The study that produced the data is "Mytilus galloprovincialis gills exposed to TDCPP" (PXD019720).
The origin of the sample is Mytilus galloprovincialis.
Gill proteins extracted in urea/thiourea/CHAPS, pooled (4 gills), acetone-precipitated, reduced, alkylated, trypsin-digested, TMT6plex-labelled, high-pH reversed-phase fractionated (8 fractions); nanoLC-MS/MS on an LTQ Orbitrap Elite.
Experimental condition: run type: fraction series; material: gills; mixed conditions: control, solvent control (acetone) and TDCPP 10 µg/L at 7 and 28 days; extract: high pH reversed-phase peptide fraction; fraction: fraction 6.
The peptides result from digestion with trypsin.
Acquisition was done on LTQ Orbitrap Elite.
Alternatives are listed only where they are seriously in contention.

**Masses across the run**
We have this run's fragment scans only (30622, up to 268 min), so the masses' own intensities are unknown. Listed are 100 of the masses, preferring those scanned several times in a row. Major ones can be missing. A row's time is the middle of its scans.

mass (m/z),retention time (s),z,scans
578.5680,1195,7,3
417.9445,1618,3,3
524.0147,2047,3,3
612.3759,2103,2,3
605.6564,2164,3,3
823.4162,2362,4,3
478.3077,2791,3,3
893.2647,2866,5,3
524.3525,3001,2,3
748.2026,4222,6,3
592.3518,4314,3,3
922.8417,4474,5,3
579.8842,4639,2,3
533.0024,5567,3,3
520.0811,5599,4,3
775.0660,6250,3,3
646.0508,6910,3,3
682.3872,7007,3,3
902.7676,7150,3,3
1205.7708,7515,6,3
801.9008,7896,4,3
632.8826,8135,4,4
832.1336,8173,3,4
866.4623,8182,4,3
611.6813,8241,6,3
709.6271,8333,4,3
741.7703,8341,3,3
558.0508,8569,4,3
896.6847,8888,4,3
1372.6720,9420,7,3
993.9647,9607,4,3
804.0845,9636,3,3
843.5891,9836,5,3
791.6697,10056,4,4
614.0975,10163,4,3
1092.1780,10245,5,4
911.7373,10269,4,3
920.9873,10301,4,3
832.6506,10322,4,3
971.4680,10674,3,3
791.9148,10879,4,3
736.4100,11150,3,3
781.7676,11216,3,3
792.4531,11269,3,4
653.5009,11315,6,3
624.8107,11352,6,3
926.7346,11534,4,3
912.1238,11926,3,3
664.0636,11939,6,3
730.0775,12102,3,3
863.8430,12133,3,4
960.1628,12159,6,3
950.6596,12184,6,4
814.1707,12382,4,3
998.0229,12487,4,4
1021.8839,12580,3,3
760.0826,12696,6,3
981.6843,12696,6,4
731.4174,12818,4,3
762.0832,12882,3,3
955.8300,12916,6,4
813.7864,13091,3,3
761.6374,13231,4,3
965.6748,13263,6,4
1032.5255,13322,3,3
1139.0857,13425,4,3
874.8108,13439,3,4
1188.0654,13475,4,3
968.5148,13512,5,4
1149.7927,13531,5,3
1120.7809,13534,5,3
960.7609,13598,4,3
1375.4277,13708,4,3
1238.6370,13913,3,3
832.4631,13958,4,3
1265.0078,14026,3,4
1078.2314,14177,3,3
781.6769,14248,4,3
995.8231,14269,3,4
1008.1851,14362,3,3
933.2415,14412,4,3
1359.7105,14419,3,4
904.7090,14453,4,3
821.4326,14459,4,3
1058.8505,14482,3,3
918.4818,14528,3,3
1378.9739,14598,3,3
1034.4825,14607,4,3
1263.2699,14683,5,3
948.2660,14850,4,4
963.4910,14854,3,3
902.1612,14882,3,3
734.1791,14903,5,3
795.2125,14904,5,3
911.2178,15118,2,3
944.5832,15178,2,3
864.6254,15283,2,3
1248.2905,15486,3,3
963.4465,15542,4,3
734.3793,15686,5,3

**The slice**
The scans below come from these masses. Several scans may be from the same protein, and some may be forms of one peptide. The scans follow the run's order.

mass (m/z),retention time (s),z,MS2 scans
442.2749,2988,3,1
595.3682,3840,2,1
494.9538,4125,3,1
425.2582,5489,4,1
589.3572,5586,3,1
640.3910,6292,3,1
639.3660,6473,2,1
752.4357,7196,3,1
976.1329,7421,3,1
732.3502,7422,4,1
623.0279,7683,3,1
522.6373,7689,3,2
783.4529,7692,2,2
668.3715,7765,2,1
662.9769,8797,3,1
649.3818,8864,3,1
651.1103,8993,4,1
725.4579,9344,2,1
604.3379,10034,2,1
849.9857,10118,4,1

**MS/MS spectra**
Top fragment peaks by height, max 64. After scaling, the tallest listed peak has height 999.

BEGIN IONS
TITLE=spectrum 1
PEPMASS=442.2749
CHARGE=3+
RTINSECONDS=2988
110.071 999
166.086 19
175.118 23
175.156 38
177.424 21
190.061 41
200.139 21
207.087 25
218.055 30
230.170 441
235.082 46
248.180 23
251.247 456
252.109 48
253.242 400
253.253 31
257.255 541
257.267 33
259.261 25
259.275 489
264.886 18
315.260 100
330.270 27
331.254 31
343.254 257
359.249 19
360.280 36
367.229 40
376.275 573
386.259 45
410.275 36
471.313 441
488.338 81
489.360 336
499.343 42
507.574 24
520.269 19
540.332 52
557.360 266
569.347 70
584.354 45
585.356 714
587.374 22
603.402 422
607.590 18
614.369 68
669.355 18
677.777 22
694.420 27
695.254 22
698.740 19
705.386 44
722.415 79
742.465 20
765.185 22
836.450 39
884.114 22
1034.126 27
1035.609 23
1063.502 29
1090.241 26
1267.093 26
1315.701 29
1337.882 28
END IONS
What each peak is: 110.071 (Imm-H) | 230.170 (whole tag) | 252.109 (internal NH) | 315.260 (a1) | 343.254 (b1) | 359.249 (y1-NH3) | 376.275 (y1) | 471.313 (b2) | 489.360 (y2) | 557.360 (a3) | 585.356 (b3) | 603.402 (y3) | 694.420 (a4) | 705.386 (b4-NH3) | 722.415 (b4) | 836.450 (b5)
Best hit: (tmt)-LQNHNIK(tmt) (99%)
Source protein: Saccharopine dehydrogenase-like C-terminal domain-containing protein (MGAL_10B000872, A0A8B6G851)

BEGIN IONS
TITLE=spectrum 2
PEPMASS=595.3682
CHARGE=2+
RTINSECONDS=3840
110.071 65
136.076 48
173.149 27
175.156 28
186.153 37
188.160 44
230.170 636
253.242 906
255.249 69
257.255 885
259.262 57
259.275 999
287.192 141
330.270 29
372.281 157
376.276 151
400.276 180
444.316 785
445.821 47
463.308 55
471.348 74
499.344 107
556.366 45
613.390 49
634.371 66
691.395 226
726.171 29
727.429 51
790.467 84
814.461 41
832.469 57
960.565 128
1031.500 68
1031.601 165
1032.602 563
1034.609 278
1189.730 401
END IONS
What each peak is: 230.170 (whole tag) | 287.192 (b1) | 372.281 (a2) | 376.276 (y1) | 400.276 (b2) | 463.308 (y2) | 471.348 (a3) | 499.344 (b3) | 556.366 (b4) | 613.390 (b5) | 634.371 (y4) | 691.395 (y5) | 727.429 (b6) | 790.467 (y6) | 814.461 (b7) | 1189.730 (parent)
Best hit: (tmt)-GLVGGNSK(tmt) (99%)
Source protein: UDP-glucuronic acid decarboxylase 1 (MGAL_10B001213, A0A8B6GTI2)

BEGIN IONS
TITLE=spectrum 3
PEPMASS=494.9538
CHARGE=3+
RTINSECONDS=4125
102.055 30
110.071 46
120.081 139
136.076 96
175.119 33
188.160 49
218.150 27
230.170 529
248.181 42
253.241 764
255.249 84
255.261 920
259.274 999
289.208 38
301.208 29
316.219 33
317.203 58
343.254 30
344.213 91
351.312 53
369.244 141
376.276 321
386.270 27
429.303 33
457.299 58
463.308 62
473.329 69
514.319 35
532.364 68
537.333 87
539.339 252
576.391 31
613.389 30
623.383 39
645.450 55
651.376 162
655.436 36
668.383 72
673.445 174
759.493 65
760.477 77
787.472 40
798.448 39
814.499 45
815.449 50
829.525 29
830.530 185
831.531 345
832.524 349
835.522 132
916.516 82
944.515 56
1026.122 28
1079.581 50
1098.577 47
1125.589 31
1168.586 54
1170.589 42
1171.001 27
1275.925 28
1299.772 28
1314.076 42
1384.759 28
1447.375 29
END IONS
What each peak is: 102.055 (Imm-E) | 120.081 (Imm-F) | 136.076 (Imm-Y) | 230.170 (whole tag) | 376.276 (y1) | 386.270 (b1) | 537.333 (b3-NH3) | 539.339 (y2) | 651.376 (b4-NH3) | 668.383 (y3) | 798.448 (b5-NH3) | 815.449 (y4) | 916.516 (a6) | 944.515 (b6) | 1079.581 (y7-H2O)
Best hit: (tmt)-RPANFEYK(tmt) (99%)
Source protein: NAD(P)H oxidase (H2O2-forming) (MGAL_10B003361, A0A8B6EV54)

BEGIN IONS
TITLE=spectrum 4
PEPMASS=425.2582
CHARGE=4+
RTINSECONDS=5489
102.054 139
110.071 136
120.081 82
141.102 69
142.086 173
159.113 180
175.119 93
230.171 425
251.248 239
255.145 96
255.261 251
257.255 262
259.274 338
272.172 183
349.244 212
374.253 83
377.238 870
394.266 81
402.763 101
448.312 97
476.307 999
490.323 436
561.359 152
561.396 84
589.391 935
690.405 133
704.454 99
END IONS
What each peak is: 102.054 (Imm-E) | 110.071 (Imm-H) | 120.081 (Imm-F) | 175.119 (y1) | 230.171 (whole tag) | 255.145 (y2-NH3) | 272.172 (y2) | 349.244 (a1) | 377.238 (b1) | 490.323 (b2) | 561.359 (b3) | 690.405 (b4)
Best hit: (tmt)-FIAEELK(tmt)HPR (99%)
Source protein: CARD domain-containing protein (MGAL_10B000820, A0A8B6F939)

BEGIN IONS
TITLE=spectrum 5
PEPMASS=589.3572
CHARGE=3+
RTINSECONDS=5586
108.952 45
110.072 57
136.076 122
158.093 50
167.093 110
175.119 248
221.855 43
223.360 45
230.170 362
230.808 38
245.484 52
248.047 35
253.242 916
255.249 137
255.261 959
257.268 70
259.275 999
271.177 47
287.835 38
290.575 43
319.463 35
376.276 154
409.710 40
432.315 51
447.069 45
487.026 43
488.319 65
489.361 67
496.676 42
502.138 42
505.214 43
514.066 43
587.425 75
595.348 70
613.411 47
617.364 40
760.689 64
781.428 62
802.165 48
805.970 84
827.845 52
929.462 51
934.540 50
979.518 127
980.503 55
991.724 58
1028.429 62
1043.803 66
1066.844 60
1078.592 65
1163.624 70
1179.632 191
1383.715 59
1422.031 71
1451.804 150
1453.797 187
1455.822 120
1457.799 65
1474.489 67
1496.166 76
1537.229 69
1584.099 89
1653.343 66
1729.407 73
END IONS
What each peak is: 136.076 (Imm-Y) | 158.093 (y1-NH3) | 175.119 (y1) | 230.170 (whole tag) | 271.177 (y2-NH3) | 488.319 (y4) | 587.425 (b1) | 617.364 (y5) | 979.518 (y8) | 1078.592 (y9) | 1179.632 (y10)
Best hit: (tmt)-K(tmt)TVAQYETVIR (90%)
Source protein: Centrosomal protein CEP135 (MGAL_10B079780, A0A8B6DNA3)

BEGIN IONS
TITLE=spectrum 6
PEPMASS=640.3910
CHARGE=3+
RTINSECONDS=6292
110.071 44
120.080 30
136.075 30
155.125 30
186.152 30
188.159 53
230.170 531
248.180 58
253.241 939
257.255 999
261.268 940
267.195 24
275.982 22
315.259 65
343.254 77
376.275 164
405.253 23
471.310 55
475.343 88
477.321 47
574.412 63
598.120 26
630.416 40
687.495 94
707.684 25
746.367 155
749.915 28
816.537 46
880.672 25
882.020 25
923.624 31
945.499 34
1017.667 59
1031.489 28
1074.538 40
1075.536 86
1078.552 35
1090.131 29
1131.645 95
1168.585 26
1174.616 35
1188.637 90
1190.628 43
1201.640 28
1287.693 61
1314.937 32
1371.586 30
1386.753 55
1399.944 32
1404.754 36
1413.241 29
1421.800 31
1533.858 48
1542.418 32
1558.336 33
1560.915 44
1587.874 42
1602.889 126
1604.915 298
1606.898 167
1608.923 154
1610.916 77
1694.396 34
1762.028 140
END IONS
What each peak is: 230.170 (whole tag) | 315.259 (a1) | 343.254 (b1) | 376.275 (y1) | 471.310 (b2) | 475.343 (y2) | 574.412 (y3) | 687.495 (y4) | 746.367 (b4) | 816.537 (y5)
Best hit: (tmt)-LQC(cam)DK(tmt)EIVVK(tmt) (90%)
Source protein: Centrosomal protein CEP135 (MGAL_10B079780, A0A8B6DNA3)

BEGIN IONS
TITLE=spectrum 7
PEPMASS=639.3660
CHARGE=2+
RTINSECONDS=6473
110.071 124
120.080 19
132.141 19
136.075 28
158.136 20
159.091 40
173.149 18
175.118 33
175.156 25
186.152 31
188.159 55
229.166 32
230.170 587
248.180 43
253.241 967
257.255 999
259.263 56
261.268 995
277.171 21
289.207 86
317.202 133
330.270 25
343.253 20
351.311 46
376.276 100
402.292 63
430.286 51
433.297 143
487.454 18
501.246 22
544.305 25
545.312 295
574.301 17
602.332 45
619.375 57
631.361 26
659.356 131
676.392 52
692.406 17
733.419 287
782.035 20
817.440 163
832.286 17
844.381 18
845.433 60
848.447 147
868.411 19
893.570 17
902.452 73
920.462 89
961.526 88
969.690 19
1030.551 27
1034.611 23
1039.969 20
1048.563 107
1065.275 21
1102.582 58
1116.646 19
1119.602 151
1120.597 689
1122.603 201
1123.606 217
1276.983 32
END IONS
What each peak is: 159.091 (Imm-W) | 230.170 (whole tag) | 289.207 (a1) | 317.202 (b1) | 376.276 (y1) | 402.292 (a2) | 430.286 (b2) | 433.297 (y2) | 545.312 (b3) | 602.332 (b4) | 619.375 (y3) | 631.361 (a5) | 659.356 (b5) | 676.392 (y4) | 733.419 (y5) | 817.440 (a6) | 845.433 (b6) | 848.447 (y6) | 902.452 (b7) | 961.526 (y7)
Best hit: (tmt)-SLDGGWGK(tmt) (99%)
Source protein: Dynein heavy chain tail domain-containing protein (MGAL_10B018275, A0A8B6FLH4)

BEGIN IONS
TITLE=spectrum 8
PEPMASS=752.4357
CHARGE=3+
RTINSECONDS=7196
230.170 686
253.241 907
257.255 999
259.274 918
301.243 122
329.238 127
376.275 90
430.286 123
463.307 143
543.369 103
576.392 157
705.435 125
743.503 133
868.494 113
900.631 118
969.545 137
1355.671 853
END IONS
What each peak is: 230.170 (whole tag) | 301.243 (a1) | 329.238 (b1) | 376.275 (y1) | 430.286 (b2) | 463.307 (y2) | 543.369 (b3) | 576.392 (y3) | 705.435 (y4) | 868.494 (y5) | 900.631 (b4) | 969.545 (y6) | 1355.671 (y9)
Best hit: (tmt)-VTLK(tmt)PC(cam)ETYELSK(tmt) (99%)
Source protein: Dynein heavy chain tail domain-containing protein (MGAL_10B018275, A0A8B6FLH4)

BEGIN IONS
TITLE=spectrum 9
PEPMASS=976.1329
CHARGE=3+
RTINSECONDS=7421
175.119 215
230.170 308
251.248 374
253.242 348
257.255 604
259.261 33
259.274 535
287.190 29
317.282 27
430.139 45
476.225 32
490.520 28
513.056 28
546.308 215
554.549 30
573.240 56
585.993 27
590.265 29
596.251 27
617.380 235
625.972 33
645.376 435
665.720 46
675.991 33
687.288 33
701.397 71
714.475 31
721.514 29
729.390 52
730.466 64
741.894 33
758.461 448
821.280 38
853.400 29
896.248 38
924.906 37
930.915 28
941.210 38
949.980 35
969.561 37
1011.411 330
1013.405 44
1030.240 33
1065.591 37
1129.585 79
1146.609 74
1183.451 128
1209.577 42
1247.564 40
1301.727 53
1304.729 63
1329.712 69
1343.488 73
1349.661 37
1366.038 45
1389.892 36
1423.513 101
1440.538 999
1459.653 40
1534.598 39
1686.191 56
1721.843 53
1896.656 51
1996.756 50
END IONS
What each peak is: 175.119 (y1) | 230.170 (whole tag) | 287.190 (b1) | 430.139 (internal PC(cam)GD) | 476.225 (y3) | 546.308 (b4) | 573.240 (y4-NH3) | 590.265 (y4) | 617.380 (a5) | 645.376 (b5) | 687.288 (y5-NH3) | 729.390 (internal PNC(cam)K(tmt)) | 730.466 (a6) | 758.461 (b6) | 949.980 (b14-NH3++) | 969.561 (b8) | 1011.411 (y7) | 1129.585 (b9) | 1183.451 (y9) | 1343.488 (y10) | 1423.513 (y11-NH3) | 1440.538 (y11)
Best hit: (tmt)-GTTGVLPNC(cam)K(tmt)PC(cam)GDC(cam)FNNWDR (99%)
Source protein: Laminin, beta 1 (MGAL_10B068290, A0A8B6D042)

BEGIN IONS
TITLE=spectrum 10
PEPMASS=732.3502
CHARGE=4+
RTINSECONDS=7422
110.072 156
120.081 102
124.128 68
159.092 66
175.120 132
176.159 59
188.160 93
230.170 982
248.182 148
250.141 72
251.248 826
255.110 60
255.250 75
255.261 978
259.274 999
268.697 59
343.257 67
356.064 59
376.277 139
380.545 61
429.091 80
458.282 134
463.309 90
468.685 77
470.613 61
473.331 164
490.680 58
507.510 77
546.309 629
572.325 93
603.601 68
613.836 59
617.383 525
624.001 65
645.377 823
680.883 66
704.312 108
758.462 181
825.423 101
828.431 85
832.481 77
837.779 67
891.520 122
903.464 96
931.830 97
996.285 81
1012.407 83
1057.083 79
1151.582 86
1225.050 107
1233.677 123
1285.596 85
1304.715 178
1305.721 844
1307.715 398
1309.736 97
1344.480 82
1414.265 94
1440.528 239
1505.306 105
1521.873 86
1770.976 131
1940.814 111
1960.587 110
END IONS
Same neutral mass as scan 9, at another charge and at about the same time. The peaks in common include scan 9's b4, b5, b6 and y1.
What each peak is: 120.081 (Imm-F) | 159.092 (Imm-W) | 175.120 (y1) | 230.170 (whole tag) | 546.309 (b4) | 617.383 (a5) | 645.377 (b5) | 704.312 (y5) | 758.462 (b6) | 1940.814 (y13-NH3)
Best hit: (tmt)-GTTGVLPNC(cam)K(tmt)PC(cam)GDC(cam)FNNWDR (90%)
Source protein: Laminin, beta 1 (MGAL_10B068290, A0A8B6D042)

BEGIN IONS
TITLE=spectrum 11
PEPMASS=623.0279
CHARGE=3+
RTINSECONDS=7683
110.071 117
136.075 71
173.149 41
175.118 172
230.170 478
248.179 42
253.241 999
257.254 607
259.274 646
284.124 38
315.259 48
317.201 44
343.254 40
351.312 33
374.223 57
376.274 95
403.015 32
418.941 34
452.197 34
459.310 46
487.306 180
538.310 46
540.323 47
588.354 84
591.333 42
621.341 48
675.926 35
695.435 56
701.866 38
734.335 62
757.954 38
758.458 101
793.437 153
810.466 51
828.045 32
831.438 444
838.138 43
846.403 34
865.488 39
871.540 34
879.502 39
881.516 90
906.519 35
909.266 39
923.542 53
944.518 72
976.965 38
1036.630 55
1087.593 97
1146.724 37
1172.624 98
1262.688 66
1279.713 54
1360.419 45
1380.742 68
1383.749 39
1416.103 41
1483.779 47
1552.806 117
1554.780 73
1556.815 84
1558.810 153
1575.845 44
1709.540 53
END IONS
What each peak is: 136.075 (Imm-Y) | 175.118 (y1) | 230.170 (whole tag) | 317.201 (b1) | 374.223 (b2) | 459.310 (a3) | 487.306 (b3) | 588.354 (b4) | 695.435 (y3) | 793.437 (y4-NH3) | 810.466 (y4) | 831.438 (b6) | 906.519 (y5-NH3) | 923.542 (y5) | 944.518 (b7) | 1036.630 (y6) | 1172.624 (b9) | 1262.688 (y8-NH3) | 1279.713 (y8)
Best hit: (tmt)-SGLTQDLIDK(tmt)YR (99%)
Source protein: Sushi domain-containing protein (MGAL_10B008745, A0A8B6FV33)

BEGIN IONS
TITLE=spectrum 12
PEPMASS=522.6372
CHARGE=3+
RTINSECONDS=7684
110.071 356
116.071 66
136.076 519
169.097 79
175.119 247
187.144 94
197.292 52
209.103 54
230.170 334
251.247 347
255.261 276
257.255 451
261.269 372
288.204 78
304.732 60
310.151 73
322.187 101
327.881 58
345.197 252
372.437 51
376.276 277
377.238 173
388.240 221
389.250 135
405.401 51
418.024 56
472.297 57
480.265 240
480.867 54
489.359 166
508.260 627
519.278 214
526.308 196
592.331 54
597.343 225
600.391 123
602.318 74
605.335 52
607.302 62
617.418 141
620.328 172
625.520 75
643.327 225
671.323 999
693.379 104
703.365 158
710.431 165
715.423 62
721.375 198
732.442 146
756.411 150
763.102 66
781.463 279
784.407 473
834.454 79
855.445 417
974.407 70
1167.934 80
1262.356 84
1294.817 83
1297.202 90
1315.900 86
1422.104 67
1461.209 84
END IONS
What each peak is: 230.170 (whole tag) | 376.276 (y1) | 388.240 (b2) | 489.359 (y2) | 519.278 (b3) | 592.331 (a4) | 600.391 (y3-NH3) | 602.318 (b4-H2O) | 617.418 (y3) | 620.328 (b4) | 693.379 (a5) | 703.365 (b5-H2O) | 715.423 (y4-NH3) | 721.375 (b5) | 732.442 (y4) | 834.454 (b6)
Best hit: (tmt)-SAMTTLDQLK(tmt) (99%)
Source protein: Transaldolase (MGAL_10B014335, A0A8B6FQW6)
Probable second peptide in the scan: (tmt)-DYYLALAHTIR, charge 3, m/z 522.29; its peaks: 175.119 (y1) | 288.204 (y2) | 389.250 (y3) | 508.260 (b2) | 526.308 (y4) | 597.343 (y5) | 671.323 (b3) | 710.431 (y6) | 781.463 (y7) | 784.407 (b4) | 855.445 (b5)

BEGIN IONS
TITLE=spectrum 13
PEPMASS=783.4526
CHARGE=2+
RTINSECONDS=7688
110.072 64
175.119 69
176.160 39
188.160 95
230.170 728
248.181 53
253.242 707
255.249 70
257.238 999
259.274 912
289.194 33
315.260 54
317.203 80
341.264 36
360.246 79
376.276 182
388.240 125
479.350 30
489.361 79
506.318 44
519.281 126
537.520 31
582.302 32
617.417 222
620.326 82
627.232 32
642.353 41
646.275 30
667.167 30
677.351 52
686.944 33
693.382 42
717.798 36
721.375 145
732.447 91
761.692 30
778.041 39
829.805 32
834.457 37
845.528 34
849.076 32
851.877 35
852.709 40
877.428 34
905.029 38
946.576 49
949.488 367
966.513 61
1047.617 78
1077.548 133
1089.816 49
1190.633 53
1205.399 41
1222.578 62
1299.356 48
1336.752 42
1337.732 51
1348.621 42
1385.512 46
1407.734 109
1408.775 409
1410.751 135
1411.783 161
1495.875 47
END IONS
The same neutral mass as scan 12, at another charge and at about the same time. Recurring here: scan 12's b3, b4, b5, b6, y1, y2, y3 and y4.
What each peak is: 230.170 (whole tag) | 317.203 (b1) | 360.246 (a2) | 376.276 (y1) | 388.240 (b2) | 489.361 (y2) | 519.281 (b3) | 617.417 (y3) | 620.326 (b4) | 693.382 (a5) | 721.375 (b5) | 732.447 (y4) | 834.457 (b6) | 845.528 (y5) | 946.576 (y6) | 949.488 (b7) | 1047.617 (y7) | 1077.548 (b8) | 1190.633 (b9)
Best hit: (tmt)-SAMTTLDQLK(tmt) (99%)
Source protein: Transaldolase (MGAL_10B014335, A0A8B6FQW6)

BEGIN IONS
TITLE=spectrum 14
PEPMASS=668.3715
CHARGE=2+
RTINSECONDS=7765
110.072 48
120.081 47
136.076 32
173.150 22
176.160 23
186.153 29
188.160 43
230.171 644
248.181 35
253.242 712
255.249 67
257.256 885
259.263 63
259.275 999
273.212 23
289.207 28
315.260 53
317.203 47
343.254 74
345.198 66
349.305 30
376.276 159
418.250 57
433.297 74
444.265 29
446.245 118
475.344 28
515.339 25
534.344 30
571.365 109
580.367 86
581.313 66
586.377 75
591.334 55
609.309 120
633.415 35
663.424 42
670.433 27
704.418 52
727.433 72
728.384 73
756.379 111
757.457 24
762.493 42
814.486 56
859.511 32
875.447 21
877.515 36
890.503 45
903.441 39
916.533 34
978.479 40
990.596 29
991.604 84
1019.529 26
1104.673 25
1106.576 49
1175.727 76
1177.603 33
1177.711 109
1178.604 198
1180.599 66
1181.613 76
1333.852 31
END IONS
What each peak is: 120.081 (Imm-F) | 136.076 (Imm-Y) | 230.171 (whole tag) | 289.207 (a1) | 317.203 (b1) | 376.276 (y1) | 418.250 (a2) | 433.297 (y2) | 446.245 (b2) | 580.367 (y3) | 581.313 (a3) | 609.309 (b3) | 727.433 (y4) | 728.384 (a4) | 756.379 (b4) | 875.447 (a5) | 890.503 (y5) | 903.441 (b5)
Best hit: (tmt)-SEYFFGK(tmt) (99%)
Source protein: Laminin, beta 1 (MGAL_10B068290, A0A8B6D042)
Probable second peptide in the scan: (tmt)-ILDVSTVK(tmt), charge 2, m/z 666.93; its peaks: 475.344 (y2) | 571.365 (b3) | 663.424 (y4) | 670.433 (b4) | 762.493 (y5) | 877.515 (y6)

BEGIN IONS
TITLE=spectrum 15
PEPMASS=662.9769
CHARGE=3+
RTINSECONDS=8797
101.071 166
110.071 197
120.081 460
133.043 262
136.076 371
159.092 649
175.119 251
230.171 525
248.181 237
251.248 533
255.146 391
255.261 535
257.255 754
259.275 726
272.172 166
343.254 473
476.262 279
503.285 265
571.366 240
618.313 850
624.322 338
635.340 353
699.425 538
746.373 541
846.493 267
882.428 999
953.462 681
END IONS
What each peak is: 101.071 (Imm-Q) | 120.081 (Imm-F) | 133.043 (Imm-C(cam)) | 136.076 (Imm-Y) | 159.092 (Imm-W) | 175.119 (y1) | 230.171 (whole tag) | 255.146 (y2-NH3) | 272.172 (y2) | 343.254 (b1) | 476.262 (y4) | 503.285 (b2) | 618.313 (b3) | 746.373 (b4) | 882.428 (y7) | 953.462 (y8)
Best hit: (tmt)-IC(cam)DQC(cam)QAGYWGFPR (99%)
Source protein: Laminin, beta 1 (MGAL_10B068290, A0A8B6D042)

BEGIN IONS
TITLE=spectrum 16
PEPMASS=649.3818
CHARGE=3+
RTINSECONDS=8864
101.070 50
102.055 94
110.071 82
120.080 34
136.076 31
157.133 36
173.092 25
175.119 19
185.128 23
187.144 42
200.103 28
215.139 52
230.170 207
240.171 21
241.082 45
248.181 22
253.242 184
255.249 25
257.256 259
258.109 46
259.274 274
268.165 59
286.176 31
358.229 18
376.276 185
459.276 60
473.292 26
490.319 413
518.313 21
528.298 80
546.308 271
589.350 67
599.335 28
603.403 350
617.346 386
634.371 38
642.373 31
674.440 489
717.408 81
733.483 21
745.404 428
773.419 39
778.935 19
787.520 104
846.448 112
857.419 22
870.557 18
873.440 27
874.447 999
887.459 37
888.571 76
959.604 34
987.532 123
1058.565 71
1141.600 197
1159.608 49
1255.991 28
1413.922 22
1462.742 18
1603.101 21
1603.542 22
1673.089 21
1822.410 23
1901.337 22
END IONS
What each peak is: 101.070 (Imm-Q) | 102.055 (Imm-E) | 157.133 (internal LA-CO) | 173.092 (internal AT) | 185.128 (internal LA) | 187.144 (internal TI-CO) | 200.103 (internal AQ) | 215.139 (internal TI) | 230.170 (whole tag) | 258.109 (internal QE) | 268.165 (internal LAT-H2O) | 286.176 (internal LAT) | 358.229 (b2) | 376.276 (y1) | 459.276 (b3) | 473.292 (y2-NH3) | 490.319 (y2) | 518.313 (a4) | 528.298 (b4-H2O) | 546.308 (b4) | 589.350 (a5) | 599.335 (b5-H2O) | 603.403 (y3) | 617.346 (b5) | 674.440 (y4) | 717.408 (a6) | 745.404 (b6) | 787.520 (y5) | 846.448 (a7) | 857.419 (b7-NH3) | 870.557 (y6-H2O) | 874.447 (b7) | 888.571 (y6) | 959.604 (y7) | 987.532 (b8) | 1058.565 (b9) | 1141.600 (b10-H2O) | 1159.608 (b10)
Best hit: (tmt)-GATSAQELATIAINK(tmt) (99%)
Source protein: Laminin, beta 1 (MGAL_10B068290, A0A8B6D042)

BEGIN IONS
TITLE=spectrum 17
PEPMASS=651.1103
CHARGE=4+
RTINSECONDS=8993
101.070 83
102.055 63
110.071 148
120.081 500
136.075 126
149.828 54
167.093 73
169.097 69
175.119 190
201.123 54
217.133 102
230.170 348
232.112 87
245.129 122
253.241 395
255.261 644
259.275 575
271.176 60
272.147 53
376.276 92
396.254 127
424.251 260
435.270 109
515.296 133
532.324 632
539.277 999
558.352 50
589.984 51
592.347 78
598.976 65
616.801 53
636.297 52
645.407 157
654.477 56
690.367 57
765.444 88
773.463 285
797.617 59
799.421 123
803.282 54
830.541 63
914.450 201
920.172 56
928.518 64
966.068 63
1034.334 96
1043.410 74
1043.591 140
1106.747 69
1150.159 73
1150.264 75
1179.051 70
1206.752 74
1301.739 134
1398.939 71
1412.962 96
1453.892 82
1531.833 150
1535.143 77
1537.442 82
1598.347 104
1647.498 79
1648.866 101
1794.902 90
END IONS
What each peak is: 101.070 (Imm-Q) | 102.055 (Imm-E) | 110.071 (Imm-H) | 120.081 (Imm-F) | 175.119 (y1) | 217.133 (internal PF-CO) | 230.170 (whole tag) | 245.129 (internal PF) | 271.176 (y2-NH3) | 396.254 (a2) | 424.251 (b2) | 435.270 (y3) | 515.296 (y4-NH3) | 532.324 (y4) | 539.277 (b3) | 645.407 (y5) | 773.463 (y6) | 799.421 (b5) | 914.450 (b6) | 1043.591 (y9)
Best hit: (tmt)-GHDLFDTEGK(tmt)GNVQLPFIR (99%)
Source protein: NAD(P)H oxidase (H2O2-forming) (MGAL_10B003361, A0A8B6EV54)

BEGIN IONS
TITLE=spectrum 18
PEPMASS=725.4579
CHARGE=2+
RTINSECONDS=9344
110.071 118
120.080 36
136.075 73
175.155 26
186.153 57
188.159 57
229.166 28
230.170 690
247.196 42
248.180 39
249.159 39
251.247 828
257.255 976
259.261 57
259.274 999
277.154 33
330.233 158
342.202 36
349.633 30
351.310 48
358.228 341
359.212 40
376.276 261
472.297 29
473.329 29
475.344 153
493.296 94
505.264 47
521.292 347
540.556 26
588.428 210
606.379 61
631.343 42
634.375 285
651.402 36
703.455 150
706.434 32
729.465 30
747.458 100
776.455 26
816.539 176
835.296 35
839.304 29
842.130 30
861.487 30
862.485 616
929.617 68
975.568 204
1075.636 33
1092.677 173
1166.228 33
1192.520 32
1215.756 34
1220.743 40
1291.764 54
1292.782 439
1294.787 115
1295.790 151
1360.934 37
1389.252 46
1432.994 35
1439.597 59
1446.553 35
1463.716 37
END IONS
What each peak is: 136.075 (Imm-Y) | 230.170 (whole tag) | 330.233 (a1) | 342.202 (internal ILD) | 358.228 (b1) | 376.276 (y1) | 475.344 (y2) | 493.296 (a2) | 505.264 (internal YILD) | 521.292 (b2) | 588.428 (y3) | 606.379 (a3) | 634.375 (b3) | 703.455 (y4) | 747.458 (b4) | 816.539 (y5) | 862.485 (b5) | 929.617 (y6) | 975.568 (b6) | 1092.677 (y7)
Best hit: (tmt)-QYILDIVK(tmt) (99%)
Source protein: T-complex protein 1 subunit delta (MGAL_10B055591, A0A8B6FND3)

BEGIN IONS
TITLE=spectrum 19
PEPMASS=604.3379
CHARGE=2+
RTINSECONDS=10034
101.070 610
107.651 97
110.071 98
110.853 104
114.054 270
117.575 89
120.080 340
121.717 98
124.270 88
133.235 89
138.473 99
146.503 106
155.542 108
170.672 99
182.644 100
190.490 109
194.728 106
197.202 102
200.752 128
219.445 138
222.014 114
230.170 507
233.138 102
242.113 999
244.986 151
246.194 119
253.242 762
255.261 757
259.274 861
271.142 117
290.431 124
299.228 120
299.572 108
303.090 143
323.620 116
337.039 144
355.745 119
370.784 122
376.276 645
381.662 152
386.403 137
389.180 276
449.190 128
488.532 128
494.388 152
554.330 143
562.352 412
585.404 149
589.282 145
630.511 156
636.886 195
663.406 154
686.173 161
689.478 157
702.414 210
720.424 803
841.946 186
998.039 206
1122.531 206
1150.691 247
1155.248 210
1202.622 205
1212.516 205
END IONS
What each peak is: 101.070 (Imm-Q) | 114.054 (b1) | 120.080 (Imm-F) | 230.170 (whole tag) | 242.113 (b2) | 376.276 (y1) | 389.180 (b3) | 562.352 (y2) | 663.406 (y3) | 702.414 (y4-H2O) | 720.424 (y4)
Best hit: (ac)-AQFVGTWK(tmt) (99%)
Source protein: Sushi domain-containing protein (MGAL_10B008745, A0A8B6FV33)

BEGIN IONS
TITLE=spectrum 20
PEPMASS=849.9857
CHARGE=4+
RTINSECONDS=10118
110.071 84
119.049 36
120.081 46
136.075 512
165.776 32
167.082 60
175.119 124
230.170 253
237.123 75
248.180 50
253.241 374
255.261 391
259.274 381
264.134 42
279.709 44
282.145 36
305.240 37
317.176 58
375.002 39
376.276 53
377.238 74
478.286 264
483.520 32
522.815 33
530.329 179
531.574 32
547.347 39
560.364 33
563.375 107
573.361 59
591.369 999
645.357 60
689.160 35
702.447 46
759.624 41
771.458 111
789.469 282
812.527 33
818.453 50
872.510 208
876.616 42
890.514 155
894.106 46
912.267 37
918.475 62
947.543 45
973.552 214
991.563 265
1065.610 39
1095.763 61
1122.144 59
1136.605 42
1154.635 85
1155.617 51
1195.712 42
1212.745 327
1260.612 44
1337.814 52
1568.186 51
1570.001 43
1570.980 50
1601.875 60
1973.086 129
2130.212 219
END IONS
What each peak is: 120.081 (Imm-F) | 136.075 (Imm-Y) | 175.119 (y1) | 230.170 (whole tag) | 377.238 (b1) | 478.286 (b2) | 530.329 (y4) | 563.375 (a3) | 573.361 (b3-H2O) | 591.369 (b3) | 645.357 (y5) | 771.458 (b5-H2O) | 789.469 (b5) | 872.510 (b6-H2O) | 890.514 (b6) | 973.552 (b7-H2O) | 991.563 (b7) | 1065.610 (y15++) | 1122.144 (y16++) | 1154.635 (b8) | 1195.712 (y8-NH3) | 1212.745 (y8) | 1570.001 (y9) | 2130.212 (y15)
Best hit: (tmt)-FTLPTTTYIGGSETEK(tmt)PLK(tmt)DIIER (99%)
Source protein: 2-oxoglutarate dehydrogenase, mitochondrial (MGAL_10B090584, A0A8B6D0A9)

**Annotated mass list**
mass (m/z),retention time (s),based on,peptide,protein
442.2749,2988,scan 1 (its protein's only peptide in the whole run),(tmt)-LQNHNIK(tmt),Saccharopine dehydrogenase-like C-terminal domain-containing protein (A0A8B6G851) (rests on one peptide)
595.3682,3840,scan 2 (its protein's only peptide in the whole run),(tmt)-GLVGGNSK(tmt),UDP-glucuronic acid decarboxylase 1 (A0A8B6GTI2) (rests on one peptide)
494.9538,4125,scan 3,(tmt)-RPANFEYK(tmt),NAD(P)H oxidase (H2O2-forming) (A0A8B6EV54)
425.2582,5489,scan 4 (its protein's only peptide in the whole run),(tmt)-FIAEELK(tmt)HPR,CARD domain-containing protein (A0A8B6F939) (rests on one peptide)
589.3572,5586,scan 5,(tmt)-K(tmt)TVAQYETVIR,Centrosomal protein CEP135 (A0A8B6DNA3)
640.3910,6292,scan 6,(tmt)-LQC(cam)DK(tmt)EIVVK(tmt),Centrosomal protein CEP135 (A0A8B6DNA3)
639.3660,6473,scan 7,(tmt)-SLDGGWGK(tmt),Dynein heavy chain tail domain-containing protein (A0A8B6FLH4)
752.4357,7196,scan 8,(tmt)-VTLK(tmt)PC(cam)ETYELSK(tmt),Dynein heavy chain tail domain-containing protein (A0A8B6FLH4)
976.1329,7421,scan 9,(tmt)-GTTGVLPNC(cam)K(tmt)PC(cam)GDC(cam)FNNWDR,"Laminin, beta 1 (A0A8B6D042)"
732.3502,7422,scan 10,(tmt)-GTTGVLPNC(cam)K(tmt)PC(cam)GDC(cam)FNNWDR,"Laminin, beta 1 (A0A8B6D042)"
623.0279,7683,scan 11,(tmt)-SGLTQDLIDK(tmt)YR,Sushi domain-containing protein (A0A8B6FV33)
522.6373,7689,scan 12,(tmt)-SAMTTLDQLK(tmt),Transaldolase (A0A8B6FQW6)
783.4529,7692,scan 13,(tmt)-SAMTTLDQLK(tmt),Transaldolase (A0A8B6FQW6)
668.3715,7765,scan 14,(tmt)-SEYFFGK(tmt),"Laminin, beta 1 (A0A8B6D042)"
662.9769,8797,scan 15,(tmt)-IC(cam)DQC(cam)QAGYWGFPR,"Laminin, beta 1 (A0A8B6D042)"
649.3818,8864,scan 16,(tmt)-GATSAQELATIAINK(tmt),"Laminin, beta 1 (A0A8B6D042)"
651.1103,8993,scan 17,(tmt)-GHDLFDTEGK(tmt)GNVQLPFIR,NAD(P)H oxidase (H2O2-forming) (A0A8B6EV54)
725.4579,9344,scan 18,(tmt)-QYILDIVK(tmt),T-complex protein 1 subunit delta (A0A8B6FND3)
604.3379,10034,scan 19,(ac)-AQFVGTWK(tmt),Sushi domain-containing protein (A0A8B6FV33)
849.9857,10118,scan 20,(tmt)-FTLPTTTYIGGSETEK(tmt)PLK(tmt)DIIER,"2-oxoglutarate dehydrogenase, mitochondrial (A0A8B6D0A9)"

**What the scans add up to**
- Scans 3 and 17: 2 peptides of NAD(P)H oxidase (H2O2-forming) (MGAL_10B003361, A0A8B6EV54). These scans cover residues 122-140 and 1239-1246 of its 1497 residues.
- Scans 5 and 6: 2 peptides of Centrosomal protein CEP135 (MGAL_10B079780, A0A8B6DNA3). These scans cover residues 341-350 and 524-534 of its 566 residues.
- Scans 7 and 8: 2 peptides of Dynein heavy chain tail domain-containing protein (MGAL_10B018275, A0A8B6FLH4). These scans cover residues 209-216 and 251-263 of its 420 residues.
- Scans 9, 10, 14, 15 and 16: 4 peptides of Laminin, beta 1 (MGAL_10B068290, A0A8B6D042). These scans cover residues 540-546, 838-851, 1151-1171 and 1576-1590 of its 1761 residues.
- Scans 11 and 19: 2 peptides of Sushi domain-containing protein (MGAL_10B008745, A0A8B6FV33). These scans cover residues 2-9 and 25-36 of its 888 residues.